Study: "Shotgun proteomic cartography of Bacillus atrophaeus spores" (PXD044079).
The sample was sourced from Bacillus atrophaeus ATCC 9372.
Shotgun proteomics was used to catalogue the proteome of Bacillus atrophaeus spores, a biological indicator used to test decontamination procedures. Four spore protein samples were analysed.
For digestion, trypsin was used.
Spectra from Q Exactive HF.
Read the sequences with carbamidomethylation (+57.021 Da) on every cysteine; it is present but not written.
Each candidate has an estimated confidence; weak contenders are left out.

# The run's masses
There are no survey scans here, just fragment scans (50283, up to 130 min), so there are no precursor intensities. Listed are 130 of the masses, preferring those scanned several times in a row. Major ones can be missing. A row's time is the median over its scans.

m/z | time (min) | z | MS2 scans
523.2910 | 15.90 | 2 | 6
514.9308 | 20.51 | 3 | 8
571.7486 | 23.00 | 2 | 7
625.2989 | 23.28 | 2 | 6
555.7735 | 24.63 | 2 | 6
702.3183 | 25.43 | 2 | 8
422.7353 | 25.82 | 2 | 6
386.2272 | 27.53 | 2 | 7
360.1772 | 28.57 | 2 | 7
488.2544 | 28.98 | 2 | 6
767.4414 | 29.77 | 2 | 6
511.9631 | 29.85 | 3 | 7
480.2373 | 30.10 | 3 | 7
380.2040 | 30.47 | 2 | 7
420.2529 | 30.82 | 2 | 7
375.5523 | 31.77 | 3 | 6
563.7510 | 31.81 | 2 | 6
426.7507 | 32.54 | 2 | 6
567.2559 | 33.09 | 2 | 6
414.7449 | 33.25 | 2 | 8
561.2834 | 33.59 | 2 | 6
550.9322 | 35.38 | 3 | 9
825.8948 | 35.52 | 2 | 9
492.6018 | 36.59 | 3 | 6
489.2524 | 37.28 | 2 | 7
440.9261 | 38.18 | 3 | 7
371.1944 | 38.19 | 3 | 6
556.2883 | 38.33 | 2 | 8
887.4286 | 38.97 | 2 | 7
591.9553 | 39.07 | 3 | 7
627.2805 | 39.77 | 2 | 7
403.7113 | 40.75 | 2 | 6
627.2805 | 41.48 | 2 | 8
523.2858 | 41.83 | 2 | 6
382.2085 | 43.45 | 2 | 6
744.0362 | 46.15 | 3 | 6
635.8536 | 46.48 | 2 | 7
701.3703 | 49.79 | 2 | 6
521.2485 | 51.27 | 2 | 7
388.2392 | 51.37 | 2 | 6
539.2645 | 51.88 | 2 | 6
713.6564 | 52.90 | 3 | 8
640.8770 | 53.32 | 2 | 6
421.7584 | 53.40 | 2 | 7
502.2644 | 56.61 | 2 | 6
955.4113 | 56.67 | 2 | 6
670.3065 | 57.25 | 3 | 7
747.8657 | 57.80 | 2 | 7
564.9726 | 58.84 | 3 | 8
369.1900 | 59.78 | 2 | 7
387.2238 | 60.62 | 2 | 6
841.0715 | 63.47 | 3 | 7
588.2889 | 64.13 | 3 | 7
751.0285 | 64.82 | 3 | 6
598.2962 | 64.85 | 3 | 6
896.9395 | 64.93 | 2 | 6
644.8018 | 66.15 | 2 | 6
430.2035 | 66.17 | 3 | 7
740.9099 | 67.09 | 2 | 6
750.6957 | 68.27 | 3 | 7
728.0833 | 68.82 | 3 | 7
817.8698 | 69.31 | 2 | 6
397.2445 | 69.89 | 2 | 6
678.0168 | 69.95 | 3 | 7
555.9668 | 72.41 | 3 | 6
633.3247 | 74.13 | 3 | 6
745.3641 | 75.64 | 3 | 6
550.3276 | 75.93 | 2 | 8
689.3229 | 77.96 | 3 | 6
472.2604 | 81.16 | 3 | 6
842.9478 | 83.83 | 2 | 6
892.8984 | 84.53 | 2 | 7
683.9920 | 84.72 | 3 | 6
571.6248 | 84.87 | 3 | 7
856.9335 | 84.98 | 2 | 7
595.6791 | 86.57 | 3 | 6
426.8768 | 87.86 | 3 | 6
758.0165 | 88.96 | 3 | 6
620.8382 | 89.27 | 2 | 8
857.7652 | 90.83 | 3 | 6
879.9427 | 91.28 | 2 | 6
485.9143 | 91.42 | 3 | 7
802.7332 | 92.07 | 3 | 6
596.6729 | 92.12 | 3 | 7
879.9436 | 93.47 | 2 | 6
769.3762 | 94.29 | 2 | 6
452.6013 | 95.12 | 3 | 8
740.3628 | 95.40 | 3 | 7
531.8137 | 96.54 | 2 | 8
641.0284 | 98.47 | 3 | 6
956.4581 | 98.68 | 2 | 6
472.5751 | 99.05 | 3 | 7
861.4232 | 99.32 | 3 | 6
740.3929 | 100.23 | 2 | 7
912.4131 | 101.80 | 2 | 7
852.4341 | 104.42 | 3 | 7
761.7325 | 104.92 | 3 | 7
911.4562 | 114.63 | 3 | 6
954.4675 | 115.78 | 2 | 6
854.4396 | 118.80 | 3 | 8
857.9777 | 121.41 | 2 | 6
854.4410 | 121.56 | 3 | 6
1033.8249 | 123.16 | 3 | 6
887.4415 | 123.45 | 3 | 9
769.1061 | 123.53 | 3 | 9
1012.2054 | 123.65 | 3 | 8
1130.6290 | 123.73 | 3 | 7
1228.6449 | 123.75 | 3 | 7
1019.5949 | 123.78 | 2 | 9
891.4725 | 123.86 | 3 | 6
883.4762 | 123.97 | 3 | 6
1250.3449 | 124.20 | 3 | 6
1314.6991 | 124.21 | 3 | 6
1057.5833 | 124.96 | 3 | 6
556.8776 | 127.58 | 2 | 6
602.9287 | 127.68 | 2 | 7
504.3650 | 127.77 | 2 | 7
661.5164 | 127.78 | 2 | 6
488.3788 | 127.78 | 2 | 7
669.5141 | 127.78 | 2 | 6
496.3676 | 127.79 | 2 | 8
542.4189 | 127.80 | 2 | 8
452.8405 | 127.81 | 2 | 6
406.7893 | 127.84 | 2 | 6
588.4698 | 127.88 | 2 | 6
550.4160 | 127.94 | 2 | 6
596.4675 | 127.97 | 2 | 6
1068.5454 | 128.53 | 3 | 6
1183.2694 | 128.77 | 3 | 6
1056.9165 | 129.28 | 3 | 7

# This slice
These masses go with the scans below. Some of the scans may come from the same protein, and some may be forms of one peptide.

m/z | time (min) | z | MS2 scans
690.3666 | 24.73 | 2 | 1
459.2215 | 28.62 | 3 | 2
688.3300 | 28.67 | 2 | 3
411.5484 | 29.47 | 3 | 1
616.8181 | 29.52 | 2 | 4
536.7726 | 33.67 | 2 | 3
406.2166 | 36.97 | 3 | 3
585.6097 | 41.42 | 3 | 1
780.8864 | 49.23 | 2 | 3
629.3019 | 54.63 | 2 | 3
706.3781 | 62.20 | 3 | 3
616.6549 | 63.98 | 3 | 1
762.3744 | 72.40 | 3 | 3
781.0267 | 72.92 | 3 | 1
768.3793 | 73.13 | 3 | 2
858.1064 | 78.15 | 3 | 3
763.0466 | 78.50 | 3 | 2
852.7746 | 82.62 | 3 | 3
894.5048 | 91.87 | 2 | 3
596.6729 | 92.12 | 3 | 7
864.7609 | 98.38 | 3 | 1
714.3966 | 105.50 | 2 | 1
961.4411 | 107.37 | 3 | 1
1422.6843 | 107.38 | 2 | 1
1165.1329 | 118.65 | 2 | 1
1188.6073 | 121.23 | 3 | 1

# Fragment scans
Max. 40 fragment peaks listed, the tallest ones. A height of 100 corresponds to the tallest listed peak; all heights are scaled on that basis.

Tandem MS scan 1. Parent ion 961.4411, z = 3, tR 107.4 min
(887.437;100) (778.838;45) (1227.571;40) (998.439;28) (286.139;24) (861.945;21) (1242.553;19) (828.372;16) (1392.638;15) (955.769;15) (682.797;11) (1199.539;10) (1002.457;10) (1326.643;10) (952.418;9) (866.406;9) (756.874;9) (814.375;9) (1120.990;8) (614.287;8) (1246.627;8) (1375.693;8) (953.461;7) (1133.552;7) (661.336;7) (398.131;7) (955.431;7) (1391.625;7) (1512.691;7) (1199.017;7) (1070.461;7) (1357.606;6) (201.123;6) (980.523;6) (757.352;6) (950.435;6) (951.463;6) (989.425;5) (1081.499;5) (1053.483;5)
Ranked matches: {"GLDISGVTHVYNFDVPQDPESYVHR, carrying a calcium ion in place of two protons (+37.947 Da) at an undetermined site": 0.40}
Source protein: DEAD-box ATP-dependent RNA helicase CshA (cshA, A0ABM5M4I0), if the peptide is right
Peak annotations: y5 at 661.336, y7 at 887.437, y8 at 1002.457, y10 at 1227.571, y10(2+) at 614.287, y11 at 1326.643, y17(2+) at 1070.461, y18(2+) at 1120.990, y20(2+) at 1199.017, y21(2+) at 1242.553, b3 at 286.139, b14(2+) at 778.838, b15(2+) at 828.372, b18(2+) at 998.439, b18-H2O(2+) at 989.425, p-H2O(3+) at 955.431, p-NH3(3+) at 955.769, internal IS at 201.123

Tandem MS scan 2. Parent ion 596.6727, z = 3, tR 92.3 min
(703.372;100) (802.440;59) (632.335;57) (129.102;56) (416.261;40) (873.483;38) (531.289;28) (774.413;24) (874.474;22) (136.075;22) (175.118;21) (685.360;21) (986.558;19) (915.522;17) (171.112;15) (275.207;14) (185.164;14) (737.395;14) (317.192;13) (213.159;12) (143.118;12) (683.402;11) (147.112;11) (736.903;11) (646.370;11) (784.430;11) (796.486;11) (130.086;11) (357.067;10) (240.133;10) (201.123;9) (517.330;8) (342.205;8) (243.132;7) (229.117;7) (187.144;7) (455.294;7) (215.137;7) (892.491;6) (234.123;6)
Ranked matches: {"FKQGAIEVLVATDVAAR": 0.98}
Source protein: DEAD-box ATP-dependent RNA helicase CshA (cshA, A0ABM5M4I0)
Peak annotations: y1 at 175.118, y3 at 317.192, y4 at 416.261, y5 at 531.289, y6 at 632.335, y7 at 703.372, y8 at 802.440, y9 at 915.522, b7 at 774.413, b8 at 873.483, b9 at 986.558, y7-H2O at 685.360, y8-H2O at 784.430, internal VA-CO at 143.118, internal VA at 171.112, internal VL-CO at 185.164, internal EV-CO at 201.123, internal VL at 213.159, internal IE-CO at 215.137, internal EV at 229.117, internal IE at 243.132, internal IEV at 342.205

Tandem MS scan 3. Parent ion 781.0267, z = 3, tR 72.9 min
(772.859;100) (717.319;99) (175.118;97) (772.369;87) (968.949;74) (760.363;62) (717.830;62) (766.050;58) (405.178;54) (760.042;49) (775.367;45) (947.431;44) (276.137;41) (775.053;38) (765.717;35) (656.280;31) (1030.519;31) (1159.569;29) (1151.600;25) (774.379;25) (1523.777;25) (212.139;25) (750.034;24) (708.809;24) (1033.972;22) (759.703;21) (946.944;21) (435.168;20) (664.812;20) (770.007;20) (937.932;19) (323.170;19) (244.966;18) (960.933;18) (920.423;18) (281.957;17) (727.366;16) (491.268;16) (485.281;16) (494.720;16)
Ranked matches: {"M[Oxidation]KEPTLDEAIEGQQQVTVDR, carrying a calcium ion in place of two protons (+37.947 Da) at an undetermined site": 0.40}
Source protein: DEAD-box ATP-dependent RNA helicase CshA (cshA, A0ABM5M4I0), if the peptide is right
Peak annotations: y1 at 175.118, y9 at 1030.519, y10 at 1159.569, y16(2+) at 920.423, y17(2+) at 968.949, b2 at 276.137, b3 at 405.178, b7(2+) at 435.168, b11(2+) at 656.280, b2-CH4SO at 212.139

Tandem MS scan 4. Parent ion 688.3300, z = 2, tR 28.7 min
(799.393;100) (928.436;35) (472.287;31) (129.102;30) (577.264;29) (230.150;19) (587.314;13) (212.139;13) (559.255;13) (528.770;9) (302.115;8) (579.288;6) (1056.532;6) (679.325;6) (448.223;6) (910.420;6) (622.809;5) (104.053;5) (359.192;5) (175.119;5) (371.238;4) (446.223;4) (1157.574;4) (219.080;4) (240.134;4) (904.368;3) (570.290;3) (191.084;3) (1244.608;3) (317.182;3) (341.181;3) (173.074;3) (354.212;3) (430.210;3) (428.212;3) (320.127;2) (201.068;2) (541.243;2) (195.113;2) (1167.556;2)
Ranked matches: {"MSTKEPDDTPVR": 0.99}
Source protein: DEAD-box ATP-dependent RNA helicase CshA (cshA, A0ABM5M4I0)
Peak annotations: y1 at 175.119, y3 at 371.238, y4 at 472.287, y5 at 587.314, y7 at 799.393, y8 at 928.436, y9 at 1056.532, y9(2+) at 528.770, y10 at 1157.574, y10(2+) at 579.288, y11 at 1244.608, y11(2+) at 622.809, b2 at 219.080, b3 at 320.127, b4 at 448.223, b5 at 577.264, b8 at 904.368, y3-NH3 at 354.212, y5-NH3 at 570.290, y8-H2O at 910.420, b2-H2O at 201.068, b3-H2O at 302.115, b4-H2O at 430.210, b5-H2O at 559.255, a2 at 191.084, p-H2O(2+) at 679.325, internal TK-H2O at 212.139, internal TK at 230.150, internal STK at 317.182, internal TKE-H2O at 341.181, internal TKE at 359.192, internal STKE at 446.223, imm M at 104.053

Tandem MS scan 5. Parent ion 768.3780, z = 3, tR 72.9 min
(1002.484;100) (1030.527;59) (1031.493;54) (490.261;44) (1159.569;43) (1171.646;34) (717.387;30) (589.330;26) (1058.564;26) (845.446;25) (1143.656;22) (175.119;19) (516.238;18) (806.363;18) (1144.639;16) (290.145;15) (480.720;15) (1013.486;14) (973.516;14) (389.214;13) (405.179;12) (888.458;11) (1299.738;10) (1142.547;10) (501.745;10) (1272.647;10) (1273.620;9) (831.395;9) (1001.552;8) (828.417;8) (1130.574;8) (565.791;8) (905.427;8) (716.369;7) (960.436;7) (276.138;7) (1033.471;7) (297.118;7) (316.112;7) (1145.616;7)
Ranked matches: {"M[Oxidation]KEPTLDEAIEGQQQVTVDR": 0.99}
Source protein: DEAD-box ATP-dependent RNA helicase CshA (cshA, A0ABM5M4I0)
Peak annotations: y1 at 175.119, y2 at 290.145, y3 at 389.214, y4 at 490.261, y5 at 589.330, y6 at 717.387, y7 at 845.446, y9 at 1030.527, y10 at 1159.569, y11 at 1272.647, b2 at 276.138, b3 at 405.179, b6 at 716.369, b7 at 831.395, b8 at 960.436, b8(2+) at 480.720, b9(2+) at 516.238, y7-NH3 at 828.417, y10-NH3 at 1142.547, internal DEA at 316.112
Another precursor seems to contribute: IRFPETSGIGIKPVSEEGTQR (3+), giving y7 at 806.363, b8 at 888.458, y8 at 905.427, y9 at 1002.484, b10 at 1058.564, y10 at 1130.574, b11 at 1171.646, b12 at 1299.738

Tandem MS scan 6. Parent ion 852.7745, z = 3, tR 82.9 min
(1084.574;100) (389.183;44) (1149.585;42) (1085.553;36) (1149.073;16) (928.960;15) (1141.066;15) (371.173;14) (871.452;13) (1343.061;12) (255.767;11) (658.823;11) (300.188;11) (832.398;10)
Ranked matches: {"MKEPTLDEAIEGQQQVTVDRLR": 0.60}
Source protein: DEAD-box ATP-dependent RNA helicase CshA (cshA, A0ABM5M4I0), if the peptide is right
Peak annotations: y15(2+) at 871.452, y16(2+) at 928.960, y19(2+) at 1084.574, y20(2+) at 1149.073, b3 at 389.183, b3-H2O at 371.173, internal VTV at 300.188

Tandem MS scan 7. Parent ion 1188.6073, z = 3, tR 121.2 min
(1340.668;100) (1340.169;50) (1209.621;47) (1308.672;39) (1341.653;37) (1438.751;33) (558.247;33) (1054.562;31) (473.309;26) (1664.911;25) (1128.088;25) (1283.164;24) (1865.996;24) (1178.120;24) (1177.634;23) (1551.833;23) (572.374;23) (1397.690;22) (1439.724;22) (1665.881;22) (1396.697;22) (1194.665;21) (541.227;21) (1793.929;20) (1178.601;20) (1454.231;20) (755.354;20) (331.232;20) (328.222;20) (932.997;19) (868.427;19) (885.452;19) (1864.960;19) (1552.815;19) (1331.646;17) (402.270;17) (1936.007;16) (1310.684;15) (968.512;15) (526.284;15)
Ranked matches: {"TIISENNLNFYM[Oxidation]TAAAELLEDHDAVTVVAAAIK": 0.99}
Source protein: DEAD-box ATP-dependent RNA helicase CshA (cshA, A0ABM5M4I0)
Peak annotations: y3 at 331.232, y4 at 402.270, y5 at 473.309, y6 at 572.374, y12 at 1194.665, y14 at 1438.751, y15 at 1551.833, y16 at 1664.911, y17 at 1793.929, y18(2+) at 932.997, y19 at 1936.007, y19(2+) at 968.512, y21(2+) at 1054.562, y22(2+) at 1128.088, y23(2+) at 1209.621, y24(2+) at 1283.164, y25(2+) at 1340.169, y26(2+) at 1396.697, b3 at 328.222, b8 at 885.452, y25-NH3(2+) at 1331.646, b5-H2O at 526.284, b7-NH3 at 755.354, b8-NH3 at 868.427, y25(2+) iso1 at 1340.668

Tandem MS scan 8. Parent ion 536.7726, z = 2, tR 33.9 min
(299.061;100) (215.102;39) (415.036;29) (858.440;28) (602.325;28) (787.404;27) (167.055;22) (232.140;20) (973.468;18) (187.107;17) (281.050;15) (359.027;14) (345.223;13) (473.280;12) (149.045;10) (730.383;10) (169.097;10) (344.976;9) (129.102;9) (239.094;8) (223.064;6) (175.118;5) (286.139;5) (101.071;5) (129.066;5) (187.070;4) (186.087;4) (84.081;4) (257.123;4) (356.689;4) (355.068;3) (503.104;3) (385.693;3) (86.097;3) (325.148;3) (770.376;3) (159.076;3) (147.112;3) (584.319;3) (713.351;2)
Ranked matches: unidentified

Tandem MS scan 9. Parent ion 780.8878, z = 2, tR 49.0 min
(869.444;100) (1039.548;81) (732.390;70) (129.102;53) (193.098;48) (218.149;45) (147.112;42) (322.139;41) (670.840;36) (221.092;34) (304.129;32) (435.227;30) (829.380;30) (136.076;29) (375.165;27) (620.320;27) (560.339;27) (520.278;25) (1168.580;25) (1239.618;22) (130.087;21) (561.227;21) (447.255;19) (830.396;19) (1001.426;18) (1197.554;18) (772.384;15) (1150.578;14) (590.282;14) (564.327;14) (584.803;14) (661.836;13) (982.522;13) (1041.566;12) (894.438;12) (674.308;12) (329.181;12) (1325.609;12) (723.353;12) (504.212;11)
Ranked matches: {"GYTAEGIHGDLTQAK": 0.99}
Source protein: DEAD-box ATP-dependent RNA helicase CshA (cshA, A0ABM5M4I0)
Peak annotations: y1 at 147.112, y2 at 218.149, y4 at 447.255, y5 at 560.339, y7 at 732.390, y8 at 869.444, y8(2+) at 435.227, y9 at 982.522, y10 at 1039.548, y10(2+) at 520.278, y11 at 1168.580, y11(2+) at 584.803, y12 at 1239.618, y12(2+) at 620.320, y13(2+) at 670.840, b2 at 221.092, b3 at 322.139, b8 at 829.380, b10 at 1001.426, y1-H2O at 129.102, y1-NH3 at 130.087, y3-NH3 at 329.181, y11-H2O at 1150.578, y13-H2O(2+) at 661.836, b3-H2O at 304.129, b4-H2O at 375.165, b5-H2O at 504.212, b6-H2O at 561.227, b7-H2O at 674.308, b12-H2O at 1197.554, b13-H2O at 1325.609, a2 at 193.098, p-NH3(2+) at 772.384, imm Y at 136.076

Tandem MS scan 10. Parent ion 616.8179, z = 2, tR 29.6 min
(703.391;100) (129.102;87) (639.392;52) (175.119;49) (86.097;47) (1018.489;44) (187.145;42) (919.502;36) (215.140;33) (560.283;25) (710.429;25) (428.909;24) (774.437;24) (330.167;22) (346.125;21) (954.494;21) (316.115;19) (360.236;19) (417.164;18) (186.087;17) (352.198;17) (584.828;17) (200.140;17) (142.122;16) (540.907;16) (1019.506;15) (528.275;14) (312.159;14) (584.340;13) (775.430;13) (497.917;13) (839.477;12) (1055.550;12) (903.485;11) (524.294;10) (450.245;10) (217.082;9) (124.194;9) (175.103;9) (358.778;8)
Ranked matches: {"LTDEAPM[Oxidation]VGKR": 0.99}
Source protein: DEAD-box ATP-dependent RNA helicase CshA (cshA, A0ABM5M4I0)
Peak annotations: y1 at 175.119, y3 at 360.236, y6 at 703.391, y6(2+) at 352.198, y7 at 774.437, y8 at 903.485, y9 at 1018.489, y10(2+) at 560.283, b2 at 215.140, b3 at 330.167, y6-CH4SO at 639.392, y7-CH4SO at 710.429, y8-CH4SO at 839.477, y10-CH4SO at 1055.550, b3-H2O at 312.159, a2 at 187.145, internal TD at 217.082, internal DEA at 316.115, internal TDE at 346.125, internal TDEA at 417.164, imm L/I at 86.097

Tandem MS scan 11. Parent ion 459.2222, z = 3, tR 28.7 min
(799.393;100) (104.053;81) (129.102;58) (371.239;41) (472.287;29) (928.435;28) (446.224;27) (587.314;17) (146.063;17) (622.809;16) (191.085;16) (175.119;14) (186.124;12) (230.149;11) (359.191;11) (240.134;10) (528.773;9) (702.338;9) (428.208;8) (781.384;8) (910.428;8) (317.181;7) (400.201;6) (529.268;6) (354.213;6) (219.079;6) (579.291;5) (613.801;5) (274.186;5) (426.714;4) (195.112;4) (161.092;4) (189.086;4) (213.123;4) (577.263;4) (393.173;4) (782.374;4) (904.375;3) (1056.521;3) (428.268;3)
The same neutral mass as scan 4, in a different charge state and at about the same time. Shared peaks include that scan's y4, y5, y7, y8, y9, y9(2+), y10(2+) and y11(2+).
Ranked matches: {"MSTKEPDDTPVR": 0.99}
Source protein: DEAD-box ATP-dependent RNA helicase CshA (cshA, A0ABM5M4I0)
Peak annotations: y1 at 175.119, y2 at 274.186, y3 at 371.239, y3(2+) at 186.124, y4 at 472.287, y5 at 587.314, y6 at 702.338, y7 at 799.393, y7(2+) at 400.201, y8 at 928.435, y9 at 1056.521, y9(2+) at 528.773, y10(2+) at 579.291, y11(2+) at 622.809, b2 at 219.079, b5 at 577.263, b8 at 904.375, y3-NH3 at 354.213, y7-H2O at 781.384, y7-NH3 at 782.374, y8-H2O at 910.428, y11-H2O(2+) at 613.801, a2 at 191.085, internal ST-CO at 161.092, internal ST at 189.086, internal TK at 230.149, internal STK at 317.181, internal TKE at 359.191, internal STKE at 446.224, imm M at 104.053

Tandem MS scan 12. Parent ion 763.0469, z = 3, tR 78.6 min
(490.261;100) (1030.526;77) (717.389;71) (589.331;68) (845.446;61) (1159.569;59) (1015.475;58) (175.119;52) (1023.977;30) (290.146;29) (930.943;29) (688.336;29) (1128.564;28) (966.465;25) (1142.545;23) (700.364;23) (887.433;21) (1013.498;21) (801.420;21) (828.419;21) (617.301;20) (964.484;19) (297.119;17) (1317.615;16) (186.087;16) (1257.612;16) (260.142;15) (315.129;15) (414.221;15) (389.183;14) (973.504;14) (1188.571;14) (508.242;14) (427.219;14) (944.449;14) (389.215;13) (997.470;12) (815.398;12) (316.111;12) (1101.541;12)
Compared with scan 5, the neutral mass is about 15.99 Da lighter. Recurring here: that scan's y2, y3, y4, y5, y6, y7, y9 and y10. Shifted by that mass, divided by the ion's charge: scan 5's b2 to 260.142, b3 to 389.183, b6 to 700.364, b7 to 815.398, b9(2+) to 508.242.
Ranked matches: {"MKEPTLDEAIEGQQQVTVDR": 0.99}
Source protein: DEAD-box ATP-dependent RNA helicase CshA (cshA, A0ABM5M4I0)
Peak annotations: y1 at 175.119, y2 at 290.146, y3 at 389.215, y4 at 490.261, y5 at 589.331, y6 at 717.389, y7 at 845.446, y8 at 973.504, y9 at 1030.526, y10 at 1159.569, b2 at 260.142, b3 at 389.183, b6 at 700.364, b7 at 815.398, b9 at 1015.475, b9(2+) at 508.242, b10 at 1128.564, b11 at 1257.612, y7-NH3 at 828.419, y7-H2O(2+) at 414.221, y9-NH3 at 1013.498, y10-NH3 at 1142.545, b9-H2O at 997.470, internal GQ at 186.087, internal EGQ-H2O at 297.119, internal EGQ at 315.129, internal DEA at 316.111, internal PTLD at 427.219
Another precursor seems to contribute: AGIDASTNQLESHYLAGGNVDR (3+), giving y6 at 617.301, y7 at 688.336, y8 at 801.420, y9 at 964.484, y10 at 1101.541, y11 at 1188.571, y12 at 1317.615

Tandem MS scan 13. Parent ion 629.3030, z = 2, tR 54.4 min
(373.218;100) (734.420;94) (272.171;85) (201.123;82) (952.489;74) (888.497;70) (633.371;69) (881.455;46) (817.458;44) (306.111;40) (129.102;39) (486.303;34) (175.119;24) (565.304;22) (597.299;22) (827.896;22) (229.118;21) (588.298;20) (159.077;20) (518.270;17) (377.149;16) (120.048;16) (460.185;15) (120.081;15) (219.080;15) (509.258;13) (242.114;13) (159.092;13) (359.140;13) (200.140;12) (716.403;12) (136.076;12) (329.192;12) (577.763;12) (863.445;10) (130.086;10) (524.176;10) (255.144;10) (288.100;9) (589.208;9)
Ranked matches: {"TGM[Oxidation]AM[Oxidation]TFITPR": 0.99}
Source protein: DEAD-box ATP-dependent RNA helicase CshA (cshA, A0ABM5M4I0)
Peak annotations: y1 at 175.119, y2 at 272.171, y3 at 373.218, y4 at 486.303, y5 at 633.371, y6 at 734.420, y7 at 881.455, y8 at 952.489, b2 at 159.077, b3 at 306.111, b4 at 377.149, y2-NH3 at 255.144, y6-H2O at 716.403, y7-CH4SO at 817.458, y7-H2O at 863.445, y8-CH4SO at 888.497, b3-CH4SO at 242.114, b3-H2O at 288.100, b4-H2O at 359.140, b5-CH4SO at 460.185, p-CH4SO(2+) at 597.299, internal M[Oxidation]A at 219.080, imm F at 120.081

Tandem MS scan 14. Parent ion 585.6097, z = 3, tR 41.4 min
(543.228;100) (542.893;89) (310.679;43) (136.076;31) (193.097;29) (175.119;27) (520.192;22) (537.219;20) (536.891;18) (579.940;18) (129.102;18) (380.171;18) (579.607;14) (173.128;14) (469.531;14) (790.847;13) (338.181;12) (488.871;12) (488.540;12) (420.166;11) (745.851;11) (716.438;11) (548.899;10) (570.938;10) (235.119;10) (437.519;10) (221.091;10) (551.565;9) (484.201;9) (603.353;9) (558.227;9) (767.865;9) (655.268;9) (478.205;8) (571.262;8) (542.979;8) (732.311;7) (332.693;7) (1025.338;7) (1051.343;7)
Ranked matches: {"GYTAEGIHGDLTQAKR with a calcium ion in place of two protons (+37.947 Da); the site is not settled": 0.40}
Source protein: DEAD-box ATP-dependent RNA helicase CshA (cshA, A0ABM5M4I0), if the peptide is right
Peak annotations: y1 at 175.119, y5 at 603.353, y6 at 716.438, y14(2+) at 767.865, b2 at 221.091, b10(2+) at 520.192, b15(2+) at 790.847, a2 at 193.097, p-H2O(3+) at 579.607, imm Y at 136.076, p-H2O(3+) iso1 at 579.940

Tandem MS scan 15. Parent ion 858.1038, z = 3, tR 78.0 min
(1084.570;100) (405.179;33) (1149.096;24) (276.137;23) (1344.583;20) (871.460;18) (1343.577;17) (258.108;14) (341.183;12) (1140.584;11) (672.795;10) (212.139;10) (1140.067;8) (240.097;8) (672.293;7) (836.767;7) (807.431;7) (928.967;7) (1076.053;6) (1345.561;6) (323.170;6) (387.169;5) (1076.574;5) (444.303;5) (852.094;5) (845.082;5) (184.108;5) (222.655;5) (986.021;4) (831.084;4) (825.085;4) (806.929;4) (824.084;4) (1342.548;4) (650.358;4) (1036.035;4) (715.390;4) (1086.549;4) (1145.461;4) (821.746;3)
Compared with scan 5, this peptide measures about 269.18 Da heavier. Shared peaks include scan 5's b2 and b3. Shifted by that mass: scan 5's y1 to 444.303 (y3 here).
Ranked matches: {"M[Oxidation]KEPTLDEAIEGQQQVTVDRLR": 0.90}
Source protein: DEAD-box ATP-dependent RNA helicase CshA (cshA, A0ABM5M4I0)
Peak annotations: y3 at 444.303, y3(2+) at 222.655, y11(2+) at 650.358, y15(2+) at 871.460, y16(2+) at 928.967, y18(2+) at 1036.035, y19(2+) at 1084.570, y20(2+) at 1149.096, b2 at 276.137, b3 at 405.179, y19-NH3(2+) at 1076.053, y20-NH3(2+) at 1140.584, b2-CH4SO at 212.139, b3-CH4SO at 341.183, b3-H2O at 387.169, p-CH4SO(3+) at 836.767, p-H2O(3+) at 852.094

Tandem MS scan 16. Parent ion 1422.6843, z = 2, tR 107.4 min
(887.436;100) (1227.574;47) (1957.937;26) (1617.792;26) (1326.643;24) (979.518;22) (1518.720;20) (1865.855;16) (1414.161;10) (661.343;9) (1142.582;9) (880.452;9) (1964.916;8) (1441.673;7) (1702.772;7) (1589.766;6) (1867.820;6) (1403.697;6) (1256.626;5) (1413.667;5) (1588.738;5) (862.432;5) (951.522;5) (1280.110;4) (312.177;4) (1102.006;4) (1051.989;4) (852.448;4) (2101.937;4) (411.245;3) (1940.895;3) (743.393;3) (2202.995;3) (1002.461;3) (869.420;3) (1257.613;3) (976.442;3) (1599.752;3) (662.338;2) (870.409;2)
Ranked matches: {"GLDISGVTHVYNFDVPQDPESYVHR": 0.99}
Source protein: DEAD-box ATP-dependent RNA helicase CshA (cshA, A0ABM5M4I0)
Peak annotations: y2 at 312.177, y3 at 411.245, y5 at 661.343, y7 at 887.436, y8 at 1002.461, y10 at 1227.574, y11 at 1326.643, y12 at 1441.673, y13 at 1588.738, y14 at 1702.772, y15 at 1865.855, y16 at 1964.916, y18 at 2202.995, y18(2+) at 1102.006, y22(2+) at 1280.110, b8 at 743.393, b9 at 880.452, b10 at 979.518, b11 at 1142.582, b12 at 1256.626, b13 at 1403.697, b14 at 1518.720, b15 at 1617.792, b18 at 1957.937, y7-H2O at 869.420, y7-NH3 at 870.409, b9-H2O at 862.432, b18-NH3 at 1940.895, a10 at 951.522, p-H2O(2+) at 1413.667, p-NH3(2+) at 1414.161

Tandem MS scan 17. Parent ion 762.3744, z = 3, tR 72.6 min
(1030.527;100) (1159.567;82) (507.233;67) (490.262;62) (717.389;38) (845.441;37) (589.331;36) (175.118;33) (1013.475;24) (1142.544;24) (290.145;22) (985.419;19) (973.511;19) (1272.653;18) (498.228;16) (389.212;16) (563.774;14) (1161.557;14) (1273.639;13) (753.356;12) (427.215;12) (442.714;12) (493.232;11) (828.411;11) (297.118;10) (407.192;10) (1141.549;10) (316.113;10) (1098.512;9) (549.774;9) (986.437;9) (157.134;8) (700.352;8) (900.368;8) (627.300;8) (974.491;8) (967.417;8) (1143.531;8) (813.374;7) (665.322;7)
Ranked matches: {"M[Oxidation]KEPTLD[Dehydrated]EAIEGQQQVTVDR": 0.35, "M[Oxidation]KE[Dehydrated]PTLDEAIEGQQQVTVDR": 0.30, "M[Oxidation]KEPT[Dehydrated]LDEAIEGQQQVTVDR": 0.20}
Source protein: DEAD-box ATP-dependent RNA helicase CshA (cshA, A0ABM5M4I0)
Peak annotations (best match): y1 at 175.118, y2 at 290.145, y3 at 389.212, y4 at 490.262, y5 at 589.331, y6 at 717.389, y7 at 845.441, y8 at 973.511, y9 at 1030.527, y10 at 1159.567, y11 at 1272.653, b7 at 813.374, b7(2+) at 407.192, b9(2+) at 507.233, b10(2+) at 563.774, y6-NH3 at 700.352, y7-NH3 at 828.411, y10-H2O at 1141.549, y10-NH3 at 1142.544, b9-H2O(2+) at 498.228

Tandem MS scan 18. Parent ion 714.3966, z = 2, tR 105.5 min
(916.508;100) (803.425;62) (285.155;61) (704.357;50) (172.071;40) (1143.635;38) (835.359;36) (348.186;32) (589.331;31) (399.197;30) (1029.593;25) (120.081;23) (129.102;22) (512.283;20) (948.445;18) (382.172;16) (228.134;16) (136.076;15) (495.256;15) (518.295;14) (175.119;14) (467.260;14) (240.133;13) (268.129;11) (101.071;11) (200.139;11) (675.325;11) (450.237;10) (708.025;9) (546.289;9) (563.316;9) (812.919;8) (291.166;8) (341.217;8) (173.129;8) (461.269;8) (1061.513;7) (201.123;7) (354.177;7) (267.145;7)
Ranked matches: {"NGLNILVDAGIGSGK": 0.99}
Source protein: Metal-dependent hydrolase (BATR1942_12750, A0ABN3ZE40)
Peak annotations: y3 at 291.166, y4 at 348.186, y5 at 461.269, y6 at 518.295, y7 at 589.331, y8 at 704.357, y9 at 803.425, y10 at 916.508, y11 at 1029.593, y12 at 1143.635, b2 at 172.071, b3 at 285.155, b4 at 399.197, b5 at 512.283, y1-H2O at 129.102, y12-H2O(2+) at 563.316, b3-H2O at 267.145, b3-NH3 at 268.129, b4-NH3 at 382.172, b5-NH3 at 495.256, internal LN-CO at 200.139, internal LN at 228.134, internal LNI at 341.217

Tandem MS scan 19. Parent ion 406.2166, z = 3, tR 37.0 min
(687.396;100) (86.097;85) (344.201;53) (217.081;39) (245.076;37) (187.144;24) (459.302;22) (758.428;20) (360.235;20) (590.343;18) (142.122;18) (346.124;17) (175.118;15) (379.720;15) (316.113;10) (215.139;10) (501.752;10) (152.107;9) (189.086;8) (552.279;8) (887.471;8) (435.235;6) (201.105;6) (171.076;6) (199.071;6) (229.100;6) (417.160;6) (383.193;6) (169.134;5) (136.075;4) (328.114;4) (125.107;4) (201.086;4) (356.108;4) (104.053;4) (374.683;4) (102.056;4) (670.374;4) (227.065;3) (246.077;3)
Compared with scan 10, the neutral mass is about 15.99 Da lighter. Recurring here: scan 10's b2, y1 and y3. Moved by the same mass, divided by the ion's charge: scan 10's y6 to 687.396, y6(2+) to 344.201, y7 to 758.428, y10(2+) to 552.279.
Ranked matches: {"LTDEAPMVGKR": 0.99}
Source protein: DEAD-box ATP-dependent RNA helicase CshA (cshA, A0ABM5M4I0)
Peak annotations: y1 at 175.118, y3 at 360.235, y4 at 459.302, y5 at 590.343, y6 at 687.396, y6(2+) at 344.201, y7 at 758.428, y7(2+) at 379.720, y8 at 887.471, y9(2+) at 501.752, y10(2+) at 552.279, b2 at 215.139, y6-NH3 at 670.374, y8-H2O(2+) at 435.235, a2 at 187.144, internal TD-CO at 189.086, internal TD-H2O at 199.071, internal EA at 201.086, internal PM-CO at 201.105, internal TD at 217.081, internal DE-H2O at 227.065, internal PM at 229.100, internal DE at 245.076, internal DEA at 316.113, internal TDE-H2O at 328.114, internal TDE at 346.124, internal TDEA at 417.160, imm L/I at 86.097, imm E at 102.056, imm M at 104.053

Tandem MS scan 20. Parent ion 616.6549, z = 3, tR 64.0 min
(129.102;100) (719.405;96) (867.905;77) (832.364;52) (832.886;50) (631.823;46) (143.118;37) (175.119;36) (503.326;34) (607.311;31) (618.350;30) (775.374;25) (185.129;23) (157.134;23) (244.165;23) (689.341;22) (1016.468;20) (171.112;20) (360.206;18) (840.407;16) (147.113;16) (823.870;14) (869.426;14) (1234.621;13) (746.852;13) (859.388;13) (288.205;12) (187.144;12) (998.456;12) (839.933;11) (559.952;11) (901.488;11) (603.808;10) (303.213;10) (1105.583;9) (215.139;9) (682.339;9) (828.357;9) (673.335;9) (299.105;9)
Ranked matches: {"AVKWEEDGTITDSLKR": 0.99}
Source protein: Metal-dependent hydrolase (BATR1942_12750, A0ABN3ZE40)
Peak annotations: y1 at 175.119, y2 at 303.213, y4 at 503.326, y5 at 618.350, y6 at 719.405, y6(2+) at 360.206, y10 at 1105.583, y11 at 1234.621, y12(2+) at 682.339, y13(2+) at 775.374, y14(3+) at 559.952, b2 at 171.112, b9 at 1016.468, y12-H2O(2+) at 673.335, b9-H2O at 998.456, a2 at 143.118

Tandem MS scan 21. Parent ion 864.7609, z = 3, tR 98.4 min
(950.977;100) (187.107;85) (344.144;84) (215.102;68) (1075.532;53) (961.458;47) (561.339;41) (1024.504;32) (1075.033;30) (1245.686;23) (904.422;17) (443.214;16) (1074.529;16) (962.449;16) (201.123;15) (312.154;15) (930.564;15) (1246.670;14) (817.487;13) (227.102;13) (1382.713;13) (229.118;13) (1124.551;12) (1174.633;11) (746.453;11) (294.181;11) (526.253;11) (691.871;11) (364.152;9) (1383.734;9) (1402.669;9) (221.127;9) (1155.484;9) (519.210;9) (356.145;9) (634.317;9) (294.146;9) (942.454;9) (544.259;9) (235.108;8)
Ranked matches: no reliable match
A peptide near this m/z would explain some peaks: DVEVTFPEEYHAEDLAGKPAVFK (3+), giving b2 at 215.102, y2 at 294.181, b3 at 344.144, b4 at 443.214, b5 at 544.259, y5 at 561.339, y7 at 746.453, y12 at 1245.686

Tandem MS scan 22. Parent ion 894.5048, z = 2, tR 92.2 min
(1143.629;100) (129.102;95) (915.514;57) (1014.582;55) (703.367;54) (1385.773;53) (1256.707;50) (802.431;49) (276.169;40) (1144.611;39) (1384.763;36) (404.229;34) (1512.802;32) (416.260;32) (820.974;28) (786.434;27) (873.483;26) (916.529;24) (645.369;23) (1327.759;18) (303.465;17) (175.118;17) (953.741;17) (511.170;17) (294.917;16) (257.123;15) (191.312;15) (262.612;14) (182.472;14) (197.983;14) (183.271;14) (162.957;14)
The same neutral mass as scan 2, at another charge and at about the same time. The peaks in common include that scan's b8, y1, y4, y7, y8 and y9.
Ranked matches: {"FKQGAIEVLVATDVAAR": 0.99}
Source protein: DEAD-box ATP-dependent RNA helicase CshA (cshA, A0ABM5M4I0)
Peak annotations: y1 at 175.118, y4 at 416.260, y7 at 703.367, y8 at 802.431, y9 at 915.514, y10 at 1014.582, y11 at 1143.629, y12 at 1256.707, y13 at 1327.759, y14 at 1384.763, y16(2+) at 820.974, b2 at 276.169, b3 at 404.229, b6 at 645.369, b8 at 873.483, internal QGA at 257.123, y14 iso1 at 1385.773

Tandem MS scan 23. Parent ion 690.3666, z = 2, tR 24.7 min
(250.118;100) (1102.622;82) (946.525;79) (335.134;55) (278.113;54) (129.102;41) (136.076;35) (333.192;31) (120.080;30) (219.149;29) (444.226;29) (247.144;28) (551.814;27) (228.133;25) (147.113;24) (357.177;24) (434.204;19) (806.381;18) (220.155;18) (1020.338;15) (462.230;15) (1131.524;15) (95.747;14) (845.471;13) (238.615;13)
Ranked matches: {"NYGVTQQSNIKK": 0.90}
Source protein: Metal-dependent hydrolase (BATR1942_12750, A0ABN3ZE40)
Peak annotations: y1 at 147.113, y8 at 946.525, y10 at 1102.622, y10(2+) at 551.814, b2 at 278.113, b3 at 335.134, b4 at 434.204, y1-H2O at 129.102, a2 at 250.118, internal NI at 228.133, imm Y at 136.076

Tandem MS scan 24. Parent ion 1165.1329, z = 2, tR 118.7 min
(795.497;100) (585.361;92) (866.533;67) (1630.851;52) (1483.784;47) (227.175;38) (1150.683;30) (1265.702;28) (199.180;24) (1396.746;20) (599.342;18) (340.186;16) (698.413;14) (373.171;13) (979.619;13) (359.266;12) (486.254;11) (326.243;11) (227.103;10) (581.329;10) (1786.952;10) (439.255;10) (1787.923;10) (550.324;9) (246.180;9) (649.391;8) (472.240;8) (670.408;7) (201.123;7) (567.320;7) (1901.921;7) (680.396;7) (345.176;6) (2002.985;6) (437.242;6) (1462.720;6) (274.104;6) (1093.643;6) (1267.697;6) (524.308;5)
Ranked matches: none found
A peptide near this m/z would explain some peaks: LIVTDGVFSMDGNIAPLPEIVK (2+), giving b2 at 227.175, y2 at 246.180, b3 at 326.243, y3 at 359.266, y5 at 585.361, b6 at 599.342, b7 at 698.413, y7 at 795.497, y8 at 866.533, y9 at 979.619, y11 at 1150.683, y12 at 1265.702, y13 at 1396.746, b14 at 1462.720, y14 at 1483.784, y15 at 1630.851, y17 at 1786.952

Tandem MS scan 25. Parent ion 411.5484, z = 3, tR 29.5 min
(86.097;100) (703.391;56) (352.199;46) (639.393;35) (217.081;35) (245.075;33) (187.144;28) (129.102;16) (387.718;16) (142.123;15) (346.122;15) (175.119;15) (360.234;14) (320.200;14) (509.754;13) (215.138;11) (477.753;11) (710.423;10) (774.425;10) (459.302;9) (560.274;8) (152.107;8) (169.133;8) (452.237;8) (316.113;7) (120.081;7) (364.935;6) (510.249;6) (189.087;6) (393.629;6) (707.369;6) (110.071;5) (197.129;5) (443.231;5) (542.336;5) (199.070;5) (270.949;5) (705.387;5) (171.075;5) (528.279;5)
Same neutral mass as scan 10, at another charge and at about the same time. Shared peaks include scan 10's b2, y1, y3, y6, y6(2+), y7 and y10(2+).
Ranked matches: {"LTDEAPM[Oxidation]VGKR": 0.99}
Source protein: DEAD-box ATP-dependent RNA helicase CshA (cshA, A0ABM5M4I0)
Peak annotations: y1 at 175.119, y3 at 360.234, y4 at 459.302, y6 at 703.391, y6(2+) at 352.199, y7 at 774.425, y7(2+) at 387.718, y8(2+) at 452.237, y9(2+) at 509.754, y10(2+) at 560.274, b2 at 215.138, y5-CH4SO at 542.336, y6-CH4SO at 639.393, y6-CH4SO(2+) at 320.200, y8-H2O(2+) at 443.231, y9-CH4SO(2+) at 477.753, y10-CH4SO(2+) at 528.279, b2-H2O at 197.129, a2 at 187.144, internal TD-CO at 189.087, internal TD-H2O at 199.070, internal TD at 217.081, internal DE at 245.075, internal DEA at 316.113, internal TDE at 346.122, imm L/I at 86.097

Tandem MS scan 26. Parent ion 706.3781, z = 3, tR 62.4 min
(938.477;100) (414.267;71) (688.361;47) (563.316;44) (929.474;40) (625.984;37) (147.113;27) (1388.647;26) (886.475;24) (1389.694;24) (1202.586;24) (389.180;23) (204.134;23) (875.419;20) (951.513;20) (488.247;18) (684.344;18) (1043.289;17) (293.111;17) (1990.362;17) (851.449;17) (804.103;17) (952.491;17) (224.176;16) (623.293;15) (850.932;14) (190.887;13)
Ranked matches: unidentified

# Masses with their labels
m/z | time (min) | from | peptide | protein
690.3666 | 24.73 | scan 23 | NYGVTQQSNIKK | Metal-dependent hydrolase (A0ABN3ZE40)
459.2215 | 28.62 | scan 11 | MSTKEPDDTPVR | cshA
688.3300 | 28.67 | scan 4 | MSTKEPDDTPVR | cshA
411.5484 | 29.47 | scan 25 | LTDEAPM[Oxidation]VGKR | cshA
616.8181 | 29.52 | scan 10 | LTDEAPM[Oxidation]VGKR | cshA
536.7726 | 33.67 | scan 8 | unassigned | -
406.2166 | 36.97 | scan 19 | LTDEAPMVGKR | cshA
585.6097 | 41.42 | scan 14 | GYTAEGIHGDLTQAKR and a calcium ion in place of two protons (+37.947 Da), position not fixed by the fragments (only a guess) | cshA, if the peptide is right
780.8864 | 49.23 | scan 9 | GYTAEGIHGDLTQAK | cshA
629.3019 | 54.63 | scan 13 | TGM[Oxidation]AM[Oxidation]TFITPR | cshA
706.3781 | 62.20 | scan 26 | unassigned | -
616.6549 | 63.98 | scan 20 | AVKWEEDGTITDSLKR | Metal-dependent hydrolase (A0ABN3ZE40)
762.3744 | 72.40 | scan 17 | M[Oxidation]KEPTLD[Dehydrated]EAIEGQQQVTVDR (site uncertain) | cshA
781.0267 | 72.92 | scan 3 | M[Oxidation]KEPTLDEAIEGQQQVTVDR with a calcium ion in place of two protons (+37.947 Da); the site is not settled (only a guess) | cshA, if the peptide is right
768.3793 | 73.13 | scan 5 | M[Oxidation]KEPTLDEAIEGQQQVTVDR | cshA
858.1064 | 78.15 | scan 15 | M[Oxidation]KEPTLDEAIEGQQQVTVDRLR | cshA
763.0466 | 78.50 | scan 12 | MKEPTLDEAIEGQQQVTVDR | cshA
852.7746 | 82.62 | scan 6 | MKEPTLDEAIEGQQQVTVDRLR (uncertain) | cshA, if the peptide is right
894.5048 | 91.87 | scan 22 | FKQGAIEVLVATDVAAR | cshA
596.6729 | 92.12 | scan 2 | FKQGAIEVLVATDVAAR | cshA
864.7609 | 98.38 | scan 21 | unassigned | -
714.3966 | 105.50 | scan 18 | NGLNILVDAGIGSGK | Metal-dependent hydrolase (A0ABN3ZE40)
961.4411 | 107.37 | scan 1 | GLDISGVTHVYNFDVPQDPESYVHR and a calcium ion in place of two protons (+37.947 Da), position not fixed by the fragments (only a guess) | cshA, if the peptide is right
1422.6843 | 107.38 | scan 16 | GLDISGVTHVYNFDVPQDPESYVHR | cshA
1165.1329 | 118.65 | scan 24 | unassigned | -
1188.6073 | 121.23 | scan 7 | TIISENNLNFYM[Oxidation]TAAAELLEDHDAVTVVAAAIK | cshA

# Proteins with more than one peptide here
- Scans 2, 4, 5, 7, 9, 10, 11, 12, 13, 15, 16, 17, 19, 22 and 25: 9 peptides of DEAD-box ATP-dependent RNA helicase CshA (cshA, A0ABM5M4I0). These scans cover residues 265-279, 287-328, 338-348 and 367-444 of its 497 residues. Scans 1, 3, 6 and 14 may belong here too.
- Scans 18, 20 and 23: 3 peptides of Metal-dependent hydrolase (BATR1942_12750, A0ABN3ZE40). These scans cover residues 59-73, 81-92 and 263-278 of its 281 residues.